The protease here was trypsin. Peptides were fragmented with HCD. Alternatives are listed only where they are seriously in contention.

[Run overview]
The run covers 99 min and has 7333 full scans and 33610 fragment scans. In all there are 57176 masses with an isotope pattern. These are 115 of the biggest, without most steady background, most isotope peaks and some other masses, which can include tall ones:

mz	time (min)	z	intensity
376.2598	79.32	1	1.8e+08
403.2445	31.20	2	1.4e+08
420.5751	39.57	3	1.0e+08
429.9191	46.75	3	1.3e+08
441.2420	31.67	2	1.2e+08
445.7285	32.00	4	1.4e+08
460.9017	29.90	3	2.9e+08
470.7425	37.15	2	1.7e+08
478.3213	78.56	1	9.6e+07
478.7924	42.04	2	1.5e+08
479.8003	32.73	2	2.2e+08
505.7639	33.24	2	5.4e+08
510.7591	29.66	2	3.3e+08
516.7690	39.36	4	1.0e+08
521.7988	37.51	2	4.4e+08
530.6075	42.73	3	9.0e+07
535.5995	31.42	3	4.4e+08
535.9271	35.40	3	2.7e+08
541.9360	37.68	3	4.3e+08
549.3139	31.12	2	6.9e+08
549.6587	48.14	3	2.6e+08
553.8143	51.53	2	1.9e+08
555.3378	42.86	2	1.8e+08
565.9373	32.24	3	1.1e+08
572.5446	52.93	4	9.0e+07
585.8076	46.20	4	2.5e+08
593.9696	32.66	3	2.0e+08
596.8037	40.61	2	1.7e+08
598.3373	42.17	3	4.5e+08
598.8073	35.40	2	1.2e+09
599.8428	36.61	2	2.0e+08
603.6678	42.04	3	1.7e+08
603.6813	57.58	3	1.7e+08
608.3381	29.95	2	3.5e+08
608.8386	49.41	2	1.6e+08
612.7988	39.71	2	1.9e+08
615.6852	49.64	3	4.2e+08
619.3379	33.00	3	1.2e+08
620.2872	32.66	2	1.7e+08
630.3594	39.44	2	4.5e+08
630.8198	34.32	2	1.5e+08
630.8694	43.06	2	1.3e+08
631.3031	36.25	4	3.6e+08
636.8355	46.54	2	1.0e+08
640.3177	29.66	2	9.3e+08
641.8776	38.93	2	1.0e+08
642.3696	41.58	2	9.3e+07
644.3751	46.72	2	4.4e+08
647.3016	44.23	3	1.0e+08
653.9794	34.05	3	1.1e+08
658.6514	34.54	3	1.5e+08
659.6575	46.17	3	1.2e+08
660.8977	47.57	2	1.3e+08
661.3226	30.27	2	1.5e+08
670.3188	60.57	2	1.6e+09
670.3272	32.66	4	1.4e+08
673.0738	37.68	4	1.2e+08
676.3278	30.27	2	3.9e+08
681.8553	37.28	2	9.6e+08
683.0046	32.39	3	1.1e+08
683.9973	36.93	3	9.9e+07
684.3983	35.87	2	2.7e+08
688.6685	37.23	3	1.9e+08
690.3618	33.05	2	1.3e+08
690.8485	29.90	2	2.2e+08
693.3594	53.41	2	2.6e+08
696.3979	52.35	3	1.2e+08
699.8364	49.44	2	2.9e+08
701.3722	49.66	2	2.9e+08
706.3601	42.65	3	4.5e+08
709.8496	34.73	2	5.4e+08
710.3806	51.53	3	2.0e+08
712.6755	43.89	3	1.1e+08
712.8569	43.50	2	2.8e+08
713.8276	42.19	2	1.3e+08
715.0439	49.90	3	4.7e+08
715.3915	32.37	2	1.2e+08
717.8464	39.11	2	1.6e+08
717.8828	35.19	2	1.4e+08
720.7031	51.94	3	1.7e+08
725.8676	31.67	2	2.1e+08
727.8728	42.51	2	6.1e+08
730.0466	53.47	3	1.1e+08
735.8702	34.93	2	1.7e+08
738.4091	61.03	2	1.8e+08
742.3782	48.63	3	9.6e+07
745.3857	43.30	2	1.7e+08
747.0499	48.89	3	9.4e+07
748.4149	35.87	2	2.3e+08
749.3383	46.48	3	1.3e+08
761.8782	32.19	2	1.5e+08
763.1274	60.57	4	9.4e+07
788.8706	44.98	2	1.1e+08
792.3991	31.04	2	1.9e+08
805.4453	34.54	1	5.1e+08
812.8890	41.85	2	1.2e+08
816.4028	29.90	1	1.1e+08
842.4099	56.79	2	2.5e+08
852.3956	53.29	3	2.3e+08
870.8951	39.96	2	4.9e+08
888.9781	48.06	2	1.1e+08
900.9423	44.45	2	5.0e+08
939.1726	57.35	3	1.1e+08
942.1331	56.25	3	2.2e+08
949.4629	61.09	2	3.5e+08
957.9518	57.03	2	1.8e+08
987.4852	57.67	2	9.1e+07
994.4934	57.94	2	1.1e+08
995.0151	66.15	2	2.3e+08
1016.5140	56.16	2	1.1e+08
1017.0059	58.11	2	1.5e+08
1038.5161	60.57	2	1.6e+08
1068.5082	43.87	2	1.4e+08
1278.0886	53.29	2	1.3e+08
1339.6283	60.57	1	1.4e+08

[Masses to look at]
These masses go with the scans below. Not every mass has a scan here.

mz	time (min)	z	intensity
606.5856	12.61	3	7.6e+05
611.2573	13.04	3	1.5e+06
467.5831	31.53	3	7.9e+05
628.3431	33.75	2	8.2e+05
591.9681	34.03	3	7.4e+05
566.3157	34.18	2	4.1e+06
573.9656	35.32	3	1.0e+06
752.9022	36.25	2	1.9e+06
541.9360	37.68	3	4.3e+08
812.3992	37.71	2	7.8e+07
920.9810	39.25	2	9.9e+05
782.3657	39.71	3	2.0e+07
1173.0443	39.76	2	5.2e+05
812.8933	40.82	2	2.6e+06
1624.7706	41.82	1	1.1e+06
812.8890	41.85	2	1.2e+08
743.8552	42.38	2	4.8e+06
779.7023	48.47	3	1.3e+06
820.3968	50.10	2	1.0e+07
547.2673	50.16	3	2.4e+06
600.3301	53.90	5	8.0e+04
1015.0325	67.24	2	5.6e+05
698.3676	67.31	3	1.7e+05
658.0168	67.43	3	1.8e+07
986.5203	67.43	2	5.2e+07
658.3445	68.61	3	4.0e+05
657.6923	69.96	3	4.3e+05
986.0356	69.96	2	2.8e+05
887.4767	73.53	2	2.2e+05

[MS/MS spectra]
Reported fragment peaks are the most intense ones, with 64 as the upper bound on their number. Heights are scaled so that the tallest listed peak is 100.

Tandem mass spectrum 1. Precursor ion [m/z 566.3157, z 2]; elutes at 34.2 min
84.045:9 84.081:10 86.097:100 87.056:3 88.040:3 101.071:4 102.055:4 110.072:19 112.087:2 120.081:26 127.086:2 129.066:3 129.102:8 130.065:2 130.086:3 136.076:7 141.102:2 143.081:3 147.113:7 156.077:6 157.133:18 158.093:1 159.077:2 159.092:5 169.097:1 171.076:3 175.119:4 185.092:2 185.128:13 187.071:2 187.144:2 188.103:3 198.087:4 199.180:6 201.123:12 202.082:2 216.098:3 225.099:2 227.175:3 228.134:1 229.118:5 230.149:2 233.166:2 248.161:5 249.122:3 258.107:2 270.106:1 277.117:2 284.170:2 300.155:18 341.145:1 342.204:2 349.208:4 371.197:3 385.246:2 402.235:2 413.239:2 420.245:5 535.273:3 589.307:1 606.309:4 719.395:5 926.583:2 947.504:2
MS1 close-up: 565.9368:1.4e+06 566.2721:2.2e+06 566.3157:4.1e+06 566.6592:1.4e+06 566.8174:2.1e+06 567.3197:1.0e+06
Peaks accounted for: 147.113 is y1 +K | 248.161 is y2 +T | 349.208 is y3 +T | 420.245 is y4 +A | 535.273 is y5 +D | 606.309 is y6 +A | 719.395 is y7 +L | 947.504 is y9 +DI | 185.128 is b2 +LA | 300.155 is b3 +D | 413.239 is b4 +I | 129.102 is y1-H2O | 130.086 is y1-NH3 | 230.149 is y2-H2O | 402.235 is y4-H2O | 157.133 is a2 | 385.246 is a4 | 159.077 is AD-CO internal | 187.071 is AD internal | 199.180 is IL-CO internal | 201.123 is DI-CO internal | 227.175 is IL internal | 229.118 is DI internal | 258.107 is ADA internal | 342.204 is DIL internal | 84.081 is imm(K-NH3) | 86.097 is imm(L/I) | 88.040 is imm(D)
Peptide call: LADILADATTK (99%)

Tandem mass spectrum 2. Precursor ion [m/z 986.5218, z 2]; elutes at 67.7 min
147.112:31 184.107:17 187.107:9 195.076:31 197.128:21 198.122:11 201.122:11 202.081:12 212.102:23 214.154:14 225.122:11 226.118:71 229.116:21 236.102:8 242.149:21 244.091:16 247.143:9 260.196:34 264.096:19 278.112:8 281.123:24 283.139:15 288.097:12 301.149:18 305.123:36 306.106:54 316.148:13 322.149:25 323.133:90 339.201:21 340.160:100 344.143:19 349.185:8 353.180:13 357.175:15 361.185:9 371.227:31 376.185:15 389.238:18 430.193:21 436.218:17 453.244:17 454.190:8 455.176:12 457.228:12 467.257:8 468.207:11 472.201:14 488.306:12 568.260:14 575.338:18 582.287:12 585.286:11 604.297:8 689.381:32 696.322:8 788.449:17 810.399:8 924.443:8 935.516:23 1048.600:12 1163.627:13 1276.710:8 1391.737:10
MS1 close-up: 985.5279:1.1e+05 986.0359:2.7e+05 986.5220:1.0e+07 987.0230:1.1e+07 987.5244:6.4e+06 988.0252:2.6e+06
Peaks accounted for: 147.112 is y1 +K | 260.196 is y2 +I | 389.238 is y3 +E | 488.306 is y4 +V | 575.338 is y5 +S | 689.381 is y6 +N | 788.449 is y7 +V | 935.516 is y8 +F | 1048.600 is y9 +I | 1163.627 is y10 +D | 1276.710 is y11 +L | 1391.737 is y12 +D | 212.102 is b2 +NP | 340.160 is b3 +Q | 453.244 is b4 +L | 696.322 is b6 +QD | 924.443 is b8 +LD | 371.227 is y3-H2O | 195.076 is b2-NH3 | 322.149 is b3-H2O | 323.133 is b3-NH3 | 436.218 is b4-NH3 | 184.107 is a2 | 187.107 is SV internal | 198.122 is PQ-CO internal | 201.122 is DL-CO internal | 202.081 is NS internal | 214.154 is QL-CO internal | 226.118 is PQ internal | 229.116 is DL internal | 242.149 is QL internal | 244.091 is QD internal | 247.143 is FV internal | 283.139 is VNS-H2O internal | 301.149 is VNS internal | 316.148 is SVE internal | 339.201 is PQL internal | 344.143 is DLD internal | 357.175 is LQD internal | 361.185 is FVN internal | 376.185 is DIF internal | 430.193 is NSVE internal | 457.228 is DLDI internal | 467.257 is PQLQ internal | 472.201 is QDLD internal | 582.287 is PQLQD internal
Peptide call: NPQLQDLDIFVNSVEIK (99%)

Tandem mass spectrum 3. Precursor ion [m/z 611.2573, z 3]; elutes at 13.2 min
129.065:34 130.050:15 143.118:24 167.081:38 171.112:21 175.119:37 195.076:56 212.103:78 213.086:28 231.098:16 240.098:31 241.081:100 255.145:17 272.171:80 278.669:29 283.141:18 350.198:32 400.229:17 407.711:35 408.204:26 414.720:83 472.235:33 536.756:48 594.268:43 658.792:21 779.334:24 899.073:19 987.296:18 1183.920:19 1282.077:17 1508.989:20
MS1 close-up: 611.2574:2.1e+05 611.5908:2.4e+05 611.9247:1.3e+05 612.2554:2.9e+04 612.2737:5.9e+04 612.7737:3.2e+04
Peaks accounted for: 175.119 is y1 +R | 272.171 is y2 +P | 400.229 is y3 +Q | 278.669 is y4++ +R | 350.198 is y5++ +E(me) | 414.720 is y6++ +E | 472.235 is y7++ +D | 536.756 is y8++ +E | 594.268 is y9++ +D | 658.792 is y10++ +E | 255.145 is y2-NH3 | 240.098 is b2-H2O | 241.081 is b2-NH3 | 987.296 is b8-NH3
Peptide call: QEEEEDEDEE(me)RQPR (60%); alternatively QEEEEDEDE(me)ERQPR (15%); alternatively QEEEEDED(me)EERQPR (10%)
These differ only in where the modification sits.

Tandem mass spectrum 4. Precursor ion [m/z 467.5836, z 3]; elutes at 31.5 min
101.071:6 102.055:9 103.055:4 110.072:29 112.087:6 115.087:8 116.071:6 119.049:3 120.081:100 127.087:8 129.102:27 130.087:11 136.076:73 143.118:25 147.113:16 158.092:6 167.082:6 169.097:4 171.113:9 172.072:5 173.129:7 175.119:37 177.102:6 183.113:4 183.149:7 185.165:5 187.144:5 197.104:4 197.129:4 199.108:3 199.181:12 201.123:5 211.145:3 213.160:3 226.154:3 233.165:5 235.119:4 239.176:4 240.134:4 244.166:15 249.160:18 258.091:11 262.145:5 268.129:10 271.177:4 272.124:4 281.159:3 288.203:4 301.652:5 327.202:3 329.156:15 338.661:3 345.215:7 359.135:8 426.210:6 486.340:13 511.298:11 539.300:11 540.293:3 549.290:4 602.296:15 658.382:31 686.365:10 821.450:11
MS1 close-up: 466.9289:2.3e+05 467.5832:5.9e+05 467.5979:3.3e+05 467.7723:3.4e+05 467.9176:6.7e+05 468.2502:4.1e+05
Peaks accounted for: 147.113 is y1 +K | 244.166 is y2 +P | 345.215 is y3 +T | 602.296 is y5 +PC(cam) | 301.652 is y5++ | 329.156 is b3 +GRD | 426.210 is b4 +P | 539.300 is b5 +L | 686.365 is b6 +F | 129.102 is y1-H2O | 130.087 is y1-NH3 | 226.154 is y2-H2O | 327.202 is y3-H2O | 197.104 is b2-NH3 | 511.298 is a5 | 112.087 is imm(R-NH3) | 120.081 is imm(F)
Peptide call: GRDPLFLPC(cam)TPK (99%)

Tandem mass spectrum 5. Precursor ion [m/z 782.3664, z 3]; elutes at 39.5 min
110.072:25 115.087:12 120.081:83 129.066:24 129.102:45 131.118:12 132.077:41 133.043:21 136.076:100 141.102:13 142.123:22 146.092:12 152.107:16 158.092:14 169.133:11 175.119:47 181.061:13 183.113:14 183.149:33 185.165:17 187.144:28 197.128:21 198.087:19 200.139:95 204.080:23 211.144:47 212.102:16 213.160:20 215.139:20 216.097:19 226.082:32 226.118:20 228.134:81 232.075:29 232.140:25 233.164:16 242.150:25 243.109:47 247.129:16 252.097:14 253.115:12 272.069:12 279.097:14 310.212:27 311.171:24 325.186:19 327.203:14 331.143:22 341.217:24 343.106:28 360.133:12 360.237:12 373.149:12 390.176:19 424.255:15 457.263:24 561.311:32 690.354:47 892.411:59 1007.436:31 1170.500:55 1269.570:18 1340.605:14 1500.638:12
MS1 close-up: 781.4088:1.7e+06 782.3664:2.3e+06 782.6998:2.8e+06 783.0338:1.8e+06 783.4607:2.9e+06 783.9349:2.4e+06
Peaks accounted for: 175.119 is y1 +R | 232.140 is y2 +G | 360.237 is y3 +K | 561.311 is y5 +SN | 690.354 is y6 +E | 892.411 is y8 +SD | 1007.436 is y9 +D | 1170.500 is y10 +Y | 1269.570 is y11 +V | 1340.605 is y12 +A | 1500.638 is y13 +C(cam) | 215.139 is b2 +LT | 158.092 is y1-NH3 | 197.128 is b2-H2O | 311.171 is b3-H2O | 187.144 is a2 | 331.143 is C(cam)AV internal | 360.133 is QC(cam)A internal | 390.176 is NQF internal | 120.081 is imm(F) | 133.043 is imm(C(cam)) | 136.076 is imm(Y)
Peptide call: LTNQFLQC(cam)AVYDSDESNKGR (99%)

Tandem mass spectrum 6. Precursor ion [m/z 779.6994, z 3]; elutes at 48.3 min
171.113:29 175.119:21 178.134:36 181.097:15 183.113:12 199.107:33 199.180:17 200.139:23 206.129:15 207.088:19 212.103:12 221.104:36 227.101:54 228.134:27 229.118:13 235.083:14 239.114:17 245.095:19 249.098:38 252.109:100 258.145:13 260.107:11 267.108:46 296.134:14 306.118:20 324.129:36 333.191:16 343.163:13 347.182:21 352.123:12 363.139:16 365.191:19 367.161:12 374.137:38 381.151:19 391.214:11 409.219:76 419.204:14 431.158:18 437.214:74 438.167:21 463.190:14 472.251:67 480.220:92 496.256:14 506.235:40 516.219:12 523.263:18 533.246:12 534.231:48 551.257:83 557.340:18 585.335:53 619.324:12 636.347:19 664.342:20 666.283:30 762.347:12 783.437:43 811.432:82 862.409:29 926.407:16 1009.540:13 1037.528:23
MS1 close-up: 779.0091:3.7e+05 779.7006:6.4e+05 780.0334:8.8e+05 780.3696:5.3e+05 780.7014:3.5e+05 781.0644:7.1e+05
Peaks accounted for: 333.191 is y2 +WK | 496.256 is y3 +Y | 926.407 is y7 | 472.251 is b4 | 585.335 is b5 +I | 811.432 is b7 +PE | 1037.528 is b9 +PE | 862.409 is y7-CH4SO | 557.340 is a5 | 783.437 is a7
Peptide call: SRVEIPEPEM(ox)INPM(ox)ADYWK (90%)

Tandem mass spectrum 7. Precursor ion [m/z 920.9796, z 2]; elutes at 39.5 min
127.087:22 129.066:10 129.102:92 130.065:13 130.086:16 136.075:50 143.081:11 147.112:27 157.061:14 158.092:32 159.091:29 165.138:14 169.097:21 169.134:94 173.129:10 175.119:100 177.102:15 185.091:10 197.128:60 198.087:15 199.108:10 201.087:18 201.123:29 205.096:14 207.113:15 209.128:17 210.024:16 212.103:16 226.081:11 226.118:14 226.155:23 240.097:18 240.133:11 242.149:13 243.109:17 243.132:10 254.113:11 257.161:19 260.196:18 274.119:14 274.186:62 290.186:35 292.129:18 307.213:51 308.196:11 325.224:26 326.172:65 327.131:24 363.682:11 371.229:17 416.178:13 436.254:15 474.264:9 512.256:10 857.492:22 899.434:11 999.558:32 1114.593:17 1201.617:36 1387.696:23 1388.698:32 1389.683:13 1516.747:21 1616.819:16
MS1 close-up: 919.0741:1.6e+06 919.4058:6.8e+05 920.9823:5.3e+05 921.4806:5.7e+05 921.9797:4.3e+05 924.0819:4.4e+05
Peaks accounted for: 175.119 is y1 +R | 274.186 is y2 +V | 474.264 is y4 +AE | 857.492 is y8 | 999.558 is y10 +AA | 1114.593 is y11 +D | 1201.617 is y12 +S | 1387.696 is y13 +W | 1516.747 is y14 +E | 226.155 is b2 +KP | 325.224 is b3 +V | 158.092 is y1-NH3 | 257.161 is y2-NH3 | 209.128 is b2-NH3 | 307.213 is b3-H2O | 308.196 is b3-NH3 | 436.254 is b4-H2O | 326.172 is PVE internal | 159.091 is imm(W) | 1388.698 is y13 M+1
Peptide call: KPVEWSDAAAIQAAEVR (99%)

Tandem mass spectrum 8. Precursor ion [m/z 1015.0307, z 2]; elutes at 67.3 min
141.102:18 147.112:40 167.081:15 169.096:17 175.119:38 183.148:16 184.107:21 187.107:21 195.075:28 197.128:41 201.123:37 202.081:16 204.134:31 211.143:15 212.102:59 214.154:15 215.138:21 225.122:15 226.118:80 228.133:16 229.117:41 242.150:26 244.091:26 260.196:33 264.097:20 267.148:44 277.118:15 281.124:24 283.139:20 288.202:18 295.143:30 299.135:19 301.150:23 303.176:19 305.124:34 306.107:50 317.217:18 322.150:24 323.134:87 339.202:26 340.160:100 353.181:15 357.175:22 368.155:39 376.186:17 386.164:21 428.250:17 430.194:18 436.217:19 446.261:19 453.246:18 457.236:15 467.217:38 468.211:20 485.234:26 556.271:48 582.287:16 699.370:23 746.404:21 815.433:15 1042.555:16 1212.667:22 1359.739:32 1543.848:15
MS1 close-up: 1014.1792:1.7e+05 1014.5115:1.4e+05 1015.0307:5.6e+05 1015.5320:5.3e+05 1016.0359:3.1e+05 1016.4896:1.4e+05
Peaks accounted for: 204.134 is y1 +K(cam) | 317.217 is y2 +I | 446.261 is y3 +E | 746.404 is y6 +NSV | 212.102 is b2 +NP | 340.160 is b3 +Q | 453.246 is b4 +L | 187.107 is y1-NH3 | 428.250 is y3-H2O | 195.075 is b2-NH3 | 322.150 is b3-H2O | 323.134 is b3-NH3 | 436.217 is b4-NH3 | 184.107 is a2 | 283.139 is VNS-H2O internal | 301.150 is VNS internal | 339.202 is PQL internal | 357.175 is LQD internal | 376.186 is DIF internal | 430.194 is NSVE internal | 485.234 is QLQD internal | 582.287 is PQLQD internal
Peptide call: NPQLQDLDIFVNSVEIK(cam) (30%); alternatively NPQLQDLDIFVNSVE(cam)IK (10%)
These differ only in where the modification sits.

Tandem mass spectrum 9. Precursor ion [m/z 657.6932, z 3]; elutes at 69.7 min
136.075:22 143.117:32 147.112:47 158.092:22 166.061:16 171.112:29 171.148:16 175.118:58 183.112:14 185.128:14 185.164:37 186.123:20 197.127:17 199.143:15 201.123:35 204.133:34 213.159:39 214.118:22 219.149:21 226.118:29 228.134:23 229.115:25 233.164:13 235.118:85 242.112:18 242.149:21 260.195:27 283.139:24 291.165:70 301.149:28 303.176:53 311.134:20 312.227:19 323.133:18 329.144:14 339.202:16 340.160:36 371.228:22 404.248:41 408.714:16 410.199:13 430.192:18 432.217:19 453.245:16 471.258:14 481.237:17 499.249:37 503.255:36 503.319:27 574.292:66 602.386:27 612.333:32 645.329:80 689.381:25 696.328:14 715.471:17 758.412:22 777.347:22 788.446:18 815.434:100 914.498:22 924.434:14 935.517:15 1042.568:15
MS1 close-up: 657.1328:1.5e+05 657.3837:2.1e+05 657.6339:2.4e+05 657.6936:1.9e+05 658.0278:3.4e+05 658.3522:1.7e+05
Peaks accounted for: 147.112 is y1 +K | 260.195 is y2 +I | 689.381 is y6 | 788.446 is y7 +V | 935.517 is y8 +F | 340.160 is b3 +NPQ | 453.245 is b4 +L | 696.328 is b6 +QD | 371.228 is y3-H2O | 323.133 is b3-NH3
Peptide call: NPQLQDLNIFVNSVEIK (90%)

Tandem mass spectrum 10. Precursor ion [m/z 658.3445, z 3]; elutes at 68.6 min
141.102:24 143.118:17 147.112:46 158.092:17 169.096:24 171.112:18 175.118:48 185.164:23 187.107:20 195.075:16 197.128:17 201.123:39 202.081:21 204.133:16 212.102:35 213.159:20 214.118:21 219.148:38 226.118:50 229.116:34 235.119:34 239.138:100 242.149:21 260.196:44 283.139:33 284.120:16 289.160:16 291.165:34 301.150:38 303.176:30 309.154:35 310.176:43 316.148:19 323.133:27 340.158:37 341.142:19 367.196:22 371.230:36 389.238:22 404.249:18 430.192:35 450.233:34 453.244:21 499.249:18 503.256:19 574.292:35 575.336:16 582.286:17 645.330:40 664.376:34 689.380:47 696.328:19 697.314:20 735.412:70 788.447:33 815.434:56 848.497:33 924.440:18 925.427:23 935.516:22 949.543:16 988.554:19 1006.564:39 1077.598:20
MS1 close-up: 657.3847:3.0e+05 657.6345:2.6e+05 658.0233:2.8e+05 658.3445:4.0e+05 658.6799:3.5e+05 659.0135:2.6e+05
Compared with scan 2, the neutral mass is about 0.98 Da heavier. Recurring here: that scan's b4, y1, y2, y3, y5, y6, y7 and y8. Moved by the same mass: that scan's b6 to 697.314, b8 to 925.427.
Peaks accounted for: 147.112 is y1 +K | 260.196 is y2 +I | 389.238 is y3 +E | 575.336 is y5 +SV | 689.380 is y6 +N | 788.447 is y7 +V | 935.516 is y8 +F | 212.102 is b2 +NP | 340.158 is b3 +Q | 453.244 is b4 +L | 582.286 is b5 +Q(deam) | 697.314 is b6 +D | 925.427 is b8 +LD | 371.230 is y3-H2O | 195.075 is b2-NH3 | 323.133 is b3-NH3 | 283.139 is VNS-H2O internal | 301.150 is VNS internal | 316.148 is SVE internal | 430.192 is NSVE internal
Peptide call: NPQLQ(deam)DLDIFVNSVEIK (90%)

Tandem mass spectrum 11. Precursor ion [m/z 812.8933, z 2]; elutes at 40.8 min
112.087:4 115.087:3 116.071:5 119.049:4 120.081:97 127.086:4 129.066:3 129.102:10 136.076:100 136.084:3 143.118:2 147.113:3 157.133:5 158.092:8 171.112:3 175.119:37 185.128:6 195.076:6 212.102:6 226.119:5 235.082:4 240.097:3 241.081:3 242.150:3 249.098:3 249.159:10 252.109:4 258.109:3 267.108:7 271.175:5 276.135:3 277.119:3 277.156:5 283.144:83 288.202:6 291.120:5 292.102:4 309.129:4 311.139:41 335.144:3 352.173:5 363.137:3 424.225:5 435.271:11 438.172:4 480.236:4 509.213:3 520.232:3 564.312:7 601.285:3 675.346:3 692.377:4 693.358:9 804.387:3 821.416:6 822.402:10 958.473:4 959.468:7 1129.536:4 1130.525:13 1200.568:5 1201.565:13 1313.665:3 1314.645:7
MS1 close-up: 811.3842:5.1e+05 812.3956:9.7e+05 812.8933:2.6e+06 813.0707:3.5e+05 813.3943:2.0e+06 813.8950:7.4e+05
Peaks accounted for: 175.119 is y1 +R | 288.202 is y2 +L | 435.271 is y3 +F | 564.312 is y4 +E | 693.358 is y5 +Q(deam) | 822.402 is y6 +E | 959.468 is y7 +H | 480.236 is y7++ | 1130.525 is y9 +GN | 1201.565 is y10 +A | 601.285 is y10++ | 1314.645 is y11 +L | 311.139 is b2 +FY | 424.225 is b3 +L | 158.092 is y1-NH3 | 271.175 is y2-NH3 | 675.346 is y5-H2O | 283.144 is a2 | 804.387 is prec-NH3++ | 129.066 is AG internal | 157.133 is LA-CO internal | 185.128 is LA internal | 242.150 is LAG internal | 249.098 is HE-H2O internal | 249.159 is YL-CO internal | 252.109 is NH internal | 267.108 is HE internal | 277.119 is EF internal | 277.156 is YL internal | 309.129 is GNH internal | 438.172 is GNHE internal | 112.087 is imm(R-NH3) | 120.081 is imm(F) | 136.076 is imm(Y)
Peptide call: FYLAGNHEQ(deam)EFLR (95%)

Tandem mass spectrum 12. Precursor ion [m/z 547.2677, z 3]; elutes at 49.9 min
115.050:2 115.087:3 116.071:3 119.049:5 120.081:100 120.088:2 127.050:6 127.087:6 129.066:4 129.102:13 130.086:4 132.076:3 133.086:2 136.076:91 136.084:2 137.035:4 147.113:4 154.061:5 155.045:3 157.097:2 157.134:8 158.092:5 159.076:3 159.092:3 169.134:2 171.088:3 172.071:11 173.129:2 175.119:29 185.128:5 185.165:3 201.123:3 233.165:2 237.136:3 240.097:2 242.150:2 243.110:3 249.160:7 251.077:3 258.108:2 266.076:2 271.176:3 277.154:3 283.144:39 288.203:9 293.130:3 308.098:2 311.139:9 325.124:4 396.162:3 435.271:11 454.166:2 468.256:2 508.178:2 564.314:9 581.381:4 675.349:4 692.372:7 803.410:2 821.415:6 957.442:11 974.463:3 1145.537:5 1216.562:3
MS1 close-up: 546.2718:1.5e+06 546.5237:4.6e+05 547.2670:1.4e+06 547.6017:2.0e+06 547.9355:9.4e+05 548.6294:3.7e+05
Against scan 11, the neutral mass is about 15.01 Da heavier. Recurring here: scan 11's b2, y1, y2, y3 and y4. Moved by the same mass: that scan's y7 to 974.463, y9 to 1145.537, y10 to 1216.562.
Peaks accounted for: 175.119 is y1 +R | 288.203 is y2 +L | 435.271 is y3 +F | 564.314 is y4 +E | 692.372 is y5 +Q | 821.415 is y6 +E | 974.463 is y7 +H(ox) | 1145.537 is y9 +GN | 1216.562 is y10 +A | 311.139 is b2 +FY | 158.092 is y1-NH3 | 271.176 is y2-NH3 | 675.349 is y5-NH3 | 803.410 is y6-H2O | 957.442 is y7-NH3 | 293.130 is b2-H2O | 283.144 is a2 | 129.066 is AG internal | 157.134 is LA-CO internal | 172.071 is GN internal | 185.128 is LA internal | 240.097 is EQ-H2O internal | 242.150 is LAG internal | 243.110 is AGN internal | 249.160 is YL-CO internal | 258.108 is EQ internal | 277.154 is YL internal | 325.124 is GNH(ox) internal | 396.162 is AGNH(ox) internal | 454.166 is GNH(ox)E internal | 120.081 is imm(F) | 136.076 is imm(Y)
Peptide call: FYLAGNH(ox)EQEFLR (90%)

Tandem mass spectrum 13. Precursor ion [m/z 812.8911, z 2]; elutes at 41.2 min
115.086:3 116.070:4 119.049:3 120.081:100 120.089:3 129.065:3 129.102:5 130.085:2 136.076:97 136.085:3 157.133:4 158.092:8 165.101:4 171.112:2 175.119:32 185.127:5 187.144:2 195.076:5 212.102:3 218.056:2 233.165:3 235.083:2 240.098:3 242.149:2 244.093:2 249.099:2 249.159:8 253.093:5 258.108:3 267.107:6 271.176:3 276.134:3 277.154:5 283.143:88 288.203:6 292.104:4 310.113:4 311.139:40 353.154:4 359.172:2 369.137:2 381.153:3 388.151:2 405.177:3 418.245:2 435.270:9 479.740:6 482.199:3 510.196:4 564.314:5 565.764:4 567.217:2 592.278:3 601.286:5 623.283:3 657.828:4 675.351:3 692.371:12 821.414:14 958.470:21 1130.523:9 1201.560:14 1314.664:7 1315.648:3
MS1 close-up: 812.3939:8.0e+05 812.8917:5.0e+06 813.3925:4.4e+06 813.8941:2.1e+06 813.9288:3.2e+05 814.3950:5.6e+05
Same precursor as scan 11 and at about the same time. A modification may sit on another residue here, which would move the fragments between the two sites. Shared peaks include that scan's b2, y1, y2, y3, y4, y9, y10 and y10++.
Peaks accounted for: 175.119 is y1 +R | 288.203 is y2 +L | 435.270 is y3 +F | 564.314 is y4 +E | 692.371 is y5 +Q | 821.414 is y6 +E | 958.470 is y7 +H | 479.740 is y7++ | 1130.523 is y9 +GN(deam) | 565.764 is y9++ | 1201.560 is y10 +A | 601.286 is y10++ | 657.828 is y11++ +L | 311.139 is b2 +FY | 158.092 is y1-NH3 | 271.176 is y2-NH3 | 418.245 is y3-NH3 | 675.351 is y5-NH3 | 592.278 is y10-H2O++ | 283.143 is a2 | 129.065 is AG internal | 157.133 is LA-CO internal | 185.127 is LA internal | 240.098 is EQ-H2O internal | 242.149 is LAG internal | 244.093 is AGN(deam) internal | 249.099 is HE-H2O internal | 249.159 is YL-CO internal | 253.093 is N(deam)H internal | 258.108 is EQ internal | 267.107 is HE internal | 277.154 is YL internal | 310.113 is GN(deam)H internal | 381.153 is AGN(deam)H internal | 405.177 is QEF internal | 510.196 is N(deam)HEQ internal | 120.081 is imm(F) | 136.076 is imm(Y)
Peptide call: FYLAGN(deam)HEQEFLR (98%)

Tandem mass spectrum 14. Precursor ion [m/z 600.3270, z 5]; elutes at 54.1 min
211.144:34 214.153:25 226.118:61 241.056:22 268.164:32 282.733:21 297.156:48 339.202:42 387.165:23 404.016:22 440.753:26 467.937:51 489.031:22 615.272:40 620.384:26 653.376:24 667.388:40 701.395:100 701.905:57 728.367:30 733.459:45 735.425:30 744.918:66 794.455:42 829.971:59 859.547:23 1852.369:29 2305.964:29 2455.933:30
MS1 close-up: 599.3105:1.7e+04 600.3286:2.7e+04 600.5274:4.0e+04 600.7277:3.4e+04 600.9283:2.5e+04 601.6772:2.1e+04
Peaks accounted for: 667.388 is y5 | 211.144 is b2 +LP | 620.384 is b7 | 733.459 is b8 +L
Peptide call: LPLGAPALM(ox)MSPQ(deam)AVSPGLVRPELLHER selected as M+1 (40%); alternatively LPLGAPALM(ox)MSPQAVSPGLVRPELLHER selected as M+2 (5%)
The extra dalton could be deamidation or an isotope peak.

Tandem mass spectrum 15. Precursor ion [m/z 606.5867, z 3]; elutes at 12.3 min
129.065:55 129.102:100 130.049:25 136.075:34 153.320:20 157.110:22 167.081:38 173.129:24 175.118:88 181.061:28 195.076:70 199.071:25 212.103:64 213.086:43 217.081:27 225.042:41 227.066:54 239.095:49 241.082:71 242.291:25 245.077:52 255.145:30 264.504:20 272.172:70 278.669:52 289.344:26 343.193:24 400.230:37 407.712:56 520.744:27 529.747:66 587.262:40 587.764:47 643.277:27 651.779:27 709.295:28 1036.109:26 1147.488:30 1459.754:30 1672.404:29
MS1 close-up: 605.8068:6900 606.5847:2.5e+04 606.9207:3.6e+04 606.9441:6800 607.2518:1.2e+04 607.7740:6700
Peaks accounted for: 175.118 is y1 +R | 272.172 is y2 +P | 400.230 is y3 +Q | 278.669 is y4++ +R | 343.193 is y5++ +E | 407.712 is y6++ +E | 529.747 is y8++ +ED | 587.262 is y9++ +D | 651.779 is y10++ +E | 157.110 is y1-H2O | 255.145 is y2-NH3 | 520.744 is y8-H2O++ | 241.082 is b2-NH3 | 587.764 is y9++ M+1
Peptide call: QEEEEDEDEERQPR (99%)

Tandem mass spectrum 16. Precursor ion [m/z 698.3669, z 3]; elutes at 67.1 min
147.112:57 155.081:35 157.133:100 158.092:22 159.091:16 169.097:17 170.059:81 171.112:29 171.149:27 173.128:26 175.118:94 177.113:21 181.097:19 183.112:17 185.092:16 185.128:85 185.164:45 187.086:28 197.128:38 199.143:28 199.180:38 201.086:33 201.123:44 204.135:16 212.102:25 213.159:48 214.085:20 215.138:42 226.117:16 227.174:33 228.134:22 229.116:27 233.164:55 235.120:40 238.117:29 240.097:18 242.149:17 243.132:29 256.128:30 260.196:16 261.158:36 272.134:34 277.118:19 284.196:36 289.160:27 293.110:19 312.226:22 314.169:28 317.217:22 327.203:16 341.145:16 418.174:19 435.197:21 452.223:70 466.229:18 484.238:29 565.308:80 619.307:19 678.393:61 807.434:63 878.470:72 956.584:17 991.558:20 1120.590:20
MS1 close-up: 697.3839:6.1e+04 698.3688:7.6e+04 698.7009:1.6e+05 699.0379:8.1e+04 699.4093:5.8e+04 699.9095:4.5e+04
Peaks accounted for: 175.118 is y1 +R | 289.160 is y2 +N | 452.223 is y3 +Y | 565.308 is y4 +I | 678.393 is y5 +I | 807.434 is y6 +E | 878.470 is y7 +A | 991.558 is y8 +I | 1120.590 is y9 +E | 261.158 is b2 +LF | 619.307 is b5 +EQT | 158.092 is y1-NH3 | 272.134 is y2-NH3 | 435.197 is y3-NH3 | 233.164 is a2 | 238.117 is TPG-H2O internal | 256.128 is TPG internal | 314.169 is EIA internal | 484.238 is PGTVE internal
Peptide call: LFEQTPGTVEIAEIIYNR (99%)

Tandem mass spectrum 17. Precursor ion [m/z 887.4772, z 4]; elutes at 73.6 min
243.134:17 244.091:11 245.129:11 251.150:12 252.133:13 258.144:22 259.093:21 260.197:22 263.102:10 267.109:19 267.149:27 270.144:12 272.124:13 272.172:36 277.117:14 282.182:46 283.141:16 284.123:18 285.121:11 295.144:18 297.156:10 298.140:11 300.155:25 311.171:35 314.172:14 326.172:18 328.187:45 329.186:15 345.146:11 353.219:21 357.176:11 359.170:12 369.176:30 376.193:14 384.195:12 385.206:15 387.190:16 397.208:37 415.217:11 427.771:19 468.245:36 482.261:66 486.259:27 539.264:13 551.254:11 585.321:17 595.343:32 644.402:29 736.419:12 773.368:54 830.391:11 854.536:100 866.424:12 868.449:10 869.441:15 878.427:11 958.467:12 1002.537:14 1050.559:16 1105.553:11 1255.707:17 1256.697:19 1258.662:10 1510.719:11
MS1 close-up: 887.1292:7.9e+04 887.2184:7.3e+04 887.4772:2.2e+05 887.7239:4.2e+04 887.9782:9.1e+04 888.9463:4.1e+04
Peaks accounted for: 260.197 is y2 +LK | 644.402 is y6 | 854.536 is y8 +PI | 427.771 is y8++ | 1255.707 is y12 | 328.187 is b3 +DLV | 415.217 is b4 +S | 486.259 is b5 +A | 585.321 is b6 +V | 397.208 is b4-H2O | 468.245 is b5-H2O | 258.144 is VSA internal | 272.124 is AAE internal | 282.182 is PIA internal | 311.171 is NPV internal | 314.172 is AEI internal | 353.219 is PIAA internal | 357.176 is AVAD internal | 385.206 is STVP internal | 482.261 is PIAAE internal | 595.343 is PIAAEI internal
Peptide call: DLVSAVADNC(cam)PGAFIHIISNPVNSTVPIAAEILK selected as M+1 (55%)

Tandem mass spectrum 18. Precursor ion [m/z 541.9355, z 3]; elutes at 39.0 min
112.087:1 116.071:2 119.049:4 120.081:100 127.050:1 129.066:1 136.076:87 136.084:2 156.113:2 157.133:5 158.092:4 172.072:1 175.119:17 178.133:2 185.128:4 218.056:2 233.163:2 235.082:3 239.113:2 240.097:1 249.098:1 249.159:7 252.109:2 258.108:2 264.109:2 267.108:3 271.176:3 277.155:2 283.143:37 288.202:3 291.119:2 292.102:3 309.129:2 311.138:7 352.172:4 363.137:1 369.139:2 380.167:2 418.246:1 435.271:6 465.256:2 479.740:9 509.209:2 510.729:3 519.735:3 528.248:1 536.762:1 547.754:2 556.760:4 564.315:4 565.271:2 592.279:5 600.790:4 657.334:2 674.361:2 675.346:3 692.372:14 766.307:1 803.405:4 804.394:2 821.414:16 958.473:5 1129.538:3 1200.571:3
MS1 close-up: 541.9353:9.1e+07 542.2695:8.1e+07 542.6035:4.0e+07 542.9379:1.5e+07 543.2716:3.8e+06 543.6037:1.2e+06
Compared with scan 13, this peptide measures about 0.98 Da lighter. Shared peaks include that scan's y1, y2, y3, y4, y5, y6, y7 and y7++. Moved by the same mass, divided by the ion's charge: scan 13's y9 to 1129.538, y9++ to 565.271, y10 to 1200.571, y10++ to 600.790, y11++ to 657.334.
Peaks accounted for: 175.119 is y1 +R | 288.202 is y2 +L | 435.271 is y3 +F | 564.315 is y4 +E | 692.372 is y5 +Q | 821.414 is y6 +E | 958.473 is y7 +H | 479.740 is y7++ | 536.762 is y8++ +N | 1129.538 is y9 +G | 565.271 is y9++ | 1200.571 is y10 +A | 600.790 is y10++ | 657.334 is y11++ +L | 311.138 is b2 +FY | 158.092 is y1-NH3 | 271.176 is y2-NH3 | 418.246 is y3-NH3 | 674.361 is y5-H2O | 675.346 is y5-NH3 | 803.405 is y6-H2O | 804.394 is y6-NH3 | 528.248 is y8-NH3++ | 556.760 is y9-NH3++ | 592.279 is y10-NH3++ | 283.143 is a2 | 129.066 is AG internal | 157.133 is LA-CO internal | 172.072 is GN internal | 185.128 is LA internal | 239.113 is HE-CO internal | 240.097 is EQ-H2O internal | 249.098 is HE-H2O internal | 249.159 is YL-CO internal | 252.109 is NH internal | 258.108 is EQ internal | 267.108 is HE internal | 277.155 is YL internal | 309.129 is GNH internal | 380.167 is AGNH internal | 509.209 is NHEQ internal | 112.087 is imm(R-NH3) | 120.081 is imm(F) | 136.076 is imm(Y)
Peptide call: FYLAGNHEQEFLR (99%)

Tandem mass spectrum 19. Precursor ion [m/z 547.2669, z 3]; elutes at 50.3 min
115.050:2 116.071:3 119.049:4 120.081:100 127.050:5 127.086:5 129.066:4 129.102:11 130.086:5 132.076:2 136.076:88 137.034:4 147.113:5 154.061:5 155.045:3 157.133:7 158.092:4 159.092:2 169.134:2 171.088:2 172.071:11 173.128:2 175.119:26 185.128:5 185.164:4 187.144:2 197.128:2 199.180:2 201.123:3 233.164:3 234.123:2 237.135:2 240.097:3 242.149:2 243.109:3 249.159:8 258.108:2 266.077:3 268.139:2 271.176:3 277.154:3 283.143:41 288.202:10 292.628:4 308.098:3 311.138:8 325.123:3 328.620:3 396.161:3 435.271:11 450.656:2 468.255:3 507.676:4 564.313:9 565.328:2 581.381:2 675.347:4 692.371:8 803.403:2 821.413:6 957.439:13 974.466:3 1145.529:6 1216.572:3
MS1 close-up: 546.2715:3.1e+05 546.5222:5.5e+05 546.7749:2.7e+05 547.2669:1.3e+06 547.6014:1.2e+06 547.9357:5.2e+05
The same precursor as scan 12 and at about the same time. The peaks in common include scan 12's y2, y3, y4, y5, y6, y7, y9 and y10.
Peaks accounted for: 175.119 is y1 +R | 288.202 is y2 +L | 435.271 is y3 +F | 564.313 is y4 +E | 692.371 is y5 +Q | 821.413 is y6 +E | 974.466 is y7 +H(ox) | 1145.529 is y9 +GN | 1216.572 is y10 +A | 311.138 is b2 +FY | 158.092 is y1-NH3 | 271.176 is y2-NH3 | 675.347 is y5-NH3 | 803.403 is y6-H2O | 957.439 is y7-NH3 | 283.143 is a2 | 129.066 is AG internal | 157.133 is LA-CO internal | 172.071 is GN internal | 185.128 is LA internal | 240.097 is EQ-H2O internal | 242.149 is LAG internal | 243.109 is AGN internal | 249.159 is YL-CO internal | 258.108 is EQ internal | 277.154 is YL internal | 325.123 is GNH(ox) internal | 396.161 is AGNH(ox) internal | 120.081 is imm(F) | 136.076 is imm(Y)
Peptide call: FYLAGNH(ox)EQEFLR (90%)

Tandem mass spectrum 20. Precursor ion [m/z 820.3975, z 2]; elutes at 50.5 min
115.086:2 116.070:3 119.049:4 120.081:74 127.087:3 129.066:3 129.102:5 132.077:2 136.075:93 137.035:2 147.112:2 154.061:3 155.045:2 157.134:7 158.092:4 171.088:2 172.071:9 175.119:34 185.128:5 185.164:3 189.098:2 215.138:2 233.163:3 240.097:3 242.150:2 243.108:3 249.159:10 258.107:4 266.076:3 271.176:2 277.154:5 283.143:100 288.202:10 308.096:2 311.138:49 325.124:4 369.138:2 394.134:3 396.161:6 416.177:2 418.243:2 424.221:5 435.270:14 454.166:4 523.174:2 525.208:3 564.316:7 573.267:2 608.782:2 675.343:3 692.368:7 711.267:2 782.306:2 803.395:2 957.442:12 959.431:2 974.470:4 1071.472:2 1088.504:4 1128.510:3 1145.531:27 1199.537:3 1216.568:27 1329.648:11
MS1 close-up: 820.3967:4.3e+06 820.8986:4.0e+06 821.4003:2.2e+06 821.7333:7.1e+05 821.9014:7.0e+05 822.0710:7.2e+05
Same neutral mass as scan 12, at another charge. Shared peaks include that scan's y1, y2, y3, y4, y5, y7, y9 and y10.
Peaks accounted for: 175.119 is y1 +R | 288.202 is y2 +L | 435.270 is y3 +F | 564.316 is y4 +E | 692.368 is y5 +Q | 974.470 is y7 +H(ox)E | 1088.504 is y8 +N | 1145.531 is y9 +G | 573.267 is y9++ | 1216.568 is y10 +A | 608.782 is y10++ | 1329.648 is y11 +L | 311.138 is b2 +FY | 424.221 is b3 +L | 158.092 is y1-NH3 | 271.176 is y2-NH3 | 418.243 is y3-NH3 | 675.343 is y5-NH3 | 803.395 is y6-H2O | 957.442 is y7-NH3 | 1071.472 is y8-NH3 | 1128.510 is y9-NH3 | 1199.537 is y10-NH3 | 283.143 is a2 | 129.066 is AG internal | 157.134 is LA-CO internal | 172.071 is GN internal | 185.128 is LA internal | 240.097 is EQ-H2O internal | 242.150 is LAG internal | 243.108 is AGN internal | 249.159 is YL-CO internal | 258.107 is EQ internal | 277.154 is YL internal | 325.124 is GNH(ox) internal | 396.161 is AGNH(ox) internal | 454.166 is GNH(ox)E internal | 120.081 is imm(F) | 136.075 is imm(Y)
Peptide call: FYLAGNH(ox)EQEFLR (75%)

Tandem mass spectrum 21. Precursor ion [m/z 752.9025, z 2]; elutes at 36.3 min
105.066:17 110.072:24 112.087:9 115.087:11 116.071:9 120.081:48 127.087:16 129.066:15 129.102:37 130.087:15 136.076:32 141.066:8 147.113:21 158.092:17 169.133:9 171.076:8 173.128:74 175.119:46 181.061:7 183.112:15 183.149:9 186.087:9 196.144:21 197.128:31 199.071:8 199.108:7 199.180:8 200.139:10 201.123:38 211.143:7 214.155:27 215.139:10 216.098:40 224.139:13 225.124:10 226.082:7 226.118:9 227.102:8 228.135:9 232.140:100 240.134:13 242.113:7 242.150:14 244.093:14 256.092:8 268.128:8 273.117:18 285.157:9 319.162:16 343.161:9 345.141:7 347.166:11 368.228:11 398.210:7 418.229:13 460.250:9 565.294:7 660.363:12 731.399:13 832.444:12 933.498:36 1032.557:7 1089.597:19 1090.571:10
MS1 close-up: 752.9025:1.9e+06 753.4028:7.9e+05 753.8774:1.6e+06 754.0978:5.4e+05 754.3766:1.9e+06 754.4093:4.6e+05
Peaks accounted for: 175.119 is y1 +R | 232.140 is y2 +G | 347.166 is y3 +D | 460.250 is y4 +I | 660.363 is y6 +SI | 731.399 is y7 +A | 832.444 is y8 +T | 933.498 is y9 +T | 1032.557 is y10 +V | 1089.597 is y11 +G | 201.123 is b2 +SL | 158.092 is y1-NH3 | 183.112 is b2-H2O | 398.210 is b4-H2O | 173.128 is a2 | 273.117 is SQG internal | 285.157 is QGV internal | 112.087 is imm(R-NH3)
Peptide call: SLSQGVTTASIIDGR (99%)

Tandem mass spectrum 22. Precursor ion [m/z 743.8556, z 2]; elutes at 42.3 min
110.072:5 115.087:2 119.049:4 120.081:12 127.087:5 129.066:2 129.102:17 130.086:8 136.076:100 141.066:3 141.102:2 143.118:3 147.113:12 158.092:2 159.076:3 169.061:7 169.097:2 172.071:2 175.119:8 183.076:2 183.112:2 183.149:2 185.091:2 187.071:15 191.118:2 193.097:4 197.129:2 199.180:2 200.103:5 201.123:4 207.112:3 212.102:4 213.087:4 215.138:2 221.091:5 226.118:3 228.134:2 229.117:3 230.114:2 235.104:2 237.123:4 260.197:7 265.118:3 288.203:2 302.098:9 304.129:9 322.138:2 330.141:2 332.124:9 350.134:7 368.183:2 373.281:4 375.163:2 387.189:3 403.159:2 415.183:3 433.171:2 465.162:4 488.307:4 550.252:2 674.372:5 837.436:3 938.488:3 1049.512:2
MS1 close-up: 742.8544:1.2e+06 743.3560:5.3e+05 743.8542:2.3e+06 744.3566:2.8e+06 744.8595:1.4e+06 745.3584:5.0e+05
Peaks accounted for: 147.113 is y1 +K | 260.197 is y2 +L | 373.281 is y3 +L | 488.307 is y4 +D | 674.372 is y6 +GE | 837.436 is y7 +Y | 938.488 is y8 +T | 187.071 is b2 +EG | 350.134 is b3 +Y | 129.102 is y1-H2O | 130.086 is y1-NH3 | 1049.512 is y9-NH3 | 169.061 is b2-H2O | 332.124 is b3-H2O | 403.159 is b4-H2O | 159.076 is a2 | 322.138 is a3 | 193.097 is GY-CO internal | 200.103 is AQ internal | 201.123 is DL-CO internal | 212.102 is QT-H2O internal | 221.091 is GY internal | 229.117 is DL internal | 230.114 is QT internal | 237.123 is TY-CO internal | 265.118 is TY internal | 302.098 is GED internal | 415.183 is GEDL internal | 465.162 is YGED internal | 136.076 is imm(Y)
Peptide call: EGYAQTYGEDLLK (99%)

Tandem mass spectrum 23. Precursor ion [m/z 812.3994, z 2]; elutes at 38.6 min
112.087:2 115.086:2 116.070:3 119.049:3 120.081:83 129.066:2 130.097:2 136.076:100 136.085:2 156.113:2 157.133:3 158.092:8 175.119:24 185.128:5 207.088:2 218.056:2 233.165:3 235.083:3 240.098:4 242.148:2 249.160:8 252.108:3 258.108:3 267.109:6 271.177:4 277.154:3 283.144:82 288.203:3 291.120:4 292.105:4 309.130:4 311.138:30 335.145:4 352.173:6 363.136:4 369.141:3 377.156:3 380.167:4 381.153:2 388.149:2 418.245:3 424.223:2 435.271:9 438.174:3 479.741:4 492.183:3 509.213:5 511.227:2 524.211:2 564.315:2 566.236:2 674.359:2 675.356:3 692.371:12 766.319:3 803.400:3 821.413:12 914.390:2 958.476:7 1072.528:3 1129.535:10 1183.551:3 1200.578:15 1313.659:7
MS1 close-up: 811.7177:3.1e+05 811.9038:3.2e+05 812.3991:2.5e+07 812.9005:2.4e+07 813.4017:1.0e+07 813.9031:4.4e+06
The same neutral mass as scan 18, in a different charge state and at about the same time. The peaks in common include that scan's y3, y4, y5, y6, y7, y7++, y9 and y10.
Peaks accounted for: 175.119 is y1 +R | 288.203 is y2 +L | 435.271 is y3 +F | 564.315 is y4 +E | 692.371 is y5 +Q | 821.413 is y6 +E | 958.476 is y7 +H | 479.741 is y7++ | 1072.528 is y8 +N | 1129.535 is y9 +G | 1200.578 is y10 +A | 1313.659 is y11 +L | 311.138 is b2 +FY | 424.223 is b3 +L | 158.092 is y1-NH3 | 271.177 is y2-NH3 | 418.245 is y3-NH3 | 674.359 is y5-H2O | 1183.551 is y10-NH3 | 283.144 is a2 | 803.400 is prec-H2O++ | 129.066 is AG internal | 157.133 is LA-CO internal | 185.128 is LA internal | 240.098 is EQ-H2O internal | 242.148 is LAG internal | 249.160 is YL-CO internal | 252.108 is NH internal | 258.108 is EQ internal | 267.109 is HE internal | 277.154 is YL internal | 309.130 is GNH internal | 380.167 is AGNH internal | 381.153 is NHE internal | 438.174 is GNHE internal | 509.213 is NHEQ internal | 524.211 is HEQE internal | 112.087 is imm(R-NH3) | 120.081 is imm(F) | 136.076 is imm(Y)
Peptide call: FYLAGNHEQEFLR (99%)

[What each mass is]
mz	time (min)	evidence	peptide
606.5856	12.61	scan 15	QEEEEDEDEERQPR
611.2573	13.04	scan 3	QEEEEDEDEE(me)RQPR (site uncertain)
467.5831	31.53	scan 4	GRDPLFLPC(cam)TPK
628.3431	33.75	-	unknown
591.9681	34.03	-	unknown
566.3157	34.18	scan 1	LADILADATTK
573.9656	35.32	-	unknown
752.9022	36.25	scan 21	SLSQGVTTASIIDGR
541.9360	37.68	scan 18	FYLAGNHEQEFLR
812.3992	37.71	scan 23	FYLAGNHEQEFLR
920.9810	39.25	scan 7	KPVEWSDAAAIQAAEVR
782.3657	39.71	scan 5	LTNQFLQC(cam)AVYDSDESNKGR
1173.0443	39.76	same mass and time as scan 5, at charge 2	LTNQFLQC(cam)AVYDSDESNKGR
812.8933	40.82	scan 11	FYLAGNHEQ(deam)EFLR
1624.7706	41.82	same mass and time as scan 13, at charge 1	FYLAGN(deam)HEQEFLR
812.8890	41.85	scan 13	FYLAGN(deam)HEQEFLR
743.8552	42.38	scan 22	EGYAQTYGEDLLK
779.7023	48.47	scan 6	SRVEIPEPEM(ox)INPM(ox)ADYWK
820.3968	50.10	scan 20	FYLAGNH(ox)EQEFLR (uncertain)
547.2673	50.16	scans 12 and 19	FYLAGNH(ox)EQEFLR
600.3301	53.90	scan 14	LPLGAPALM(ox)MSPQ(deam)AVSPGLVRPELLHER selected as M+1 (only a guess)
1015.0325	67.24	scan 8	NPQLQDLDIFVNSVEIK(cam) (only a guess)
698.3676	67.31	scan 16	LFEQTPGTVEIAEIIYNR
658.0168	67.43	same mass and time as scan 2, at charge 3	NPQLQDLDIFVNSVEIK
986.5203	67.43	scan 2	NPQLQDLDIFVNSVEIK
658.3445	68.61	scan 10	NPQLQ(deam)DLDIFVNSVEIK
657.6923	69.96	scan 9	NPQLQDLNIFVNSVEIK
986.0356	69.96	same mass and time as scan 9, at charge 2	NPQLQDLNIFVNSVEIK
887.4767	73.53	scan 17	DLVSAVADNC(cam)PGAFIHIISNPVNSTVPIAAEILK selected as M+1 (uncertain)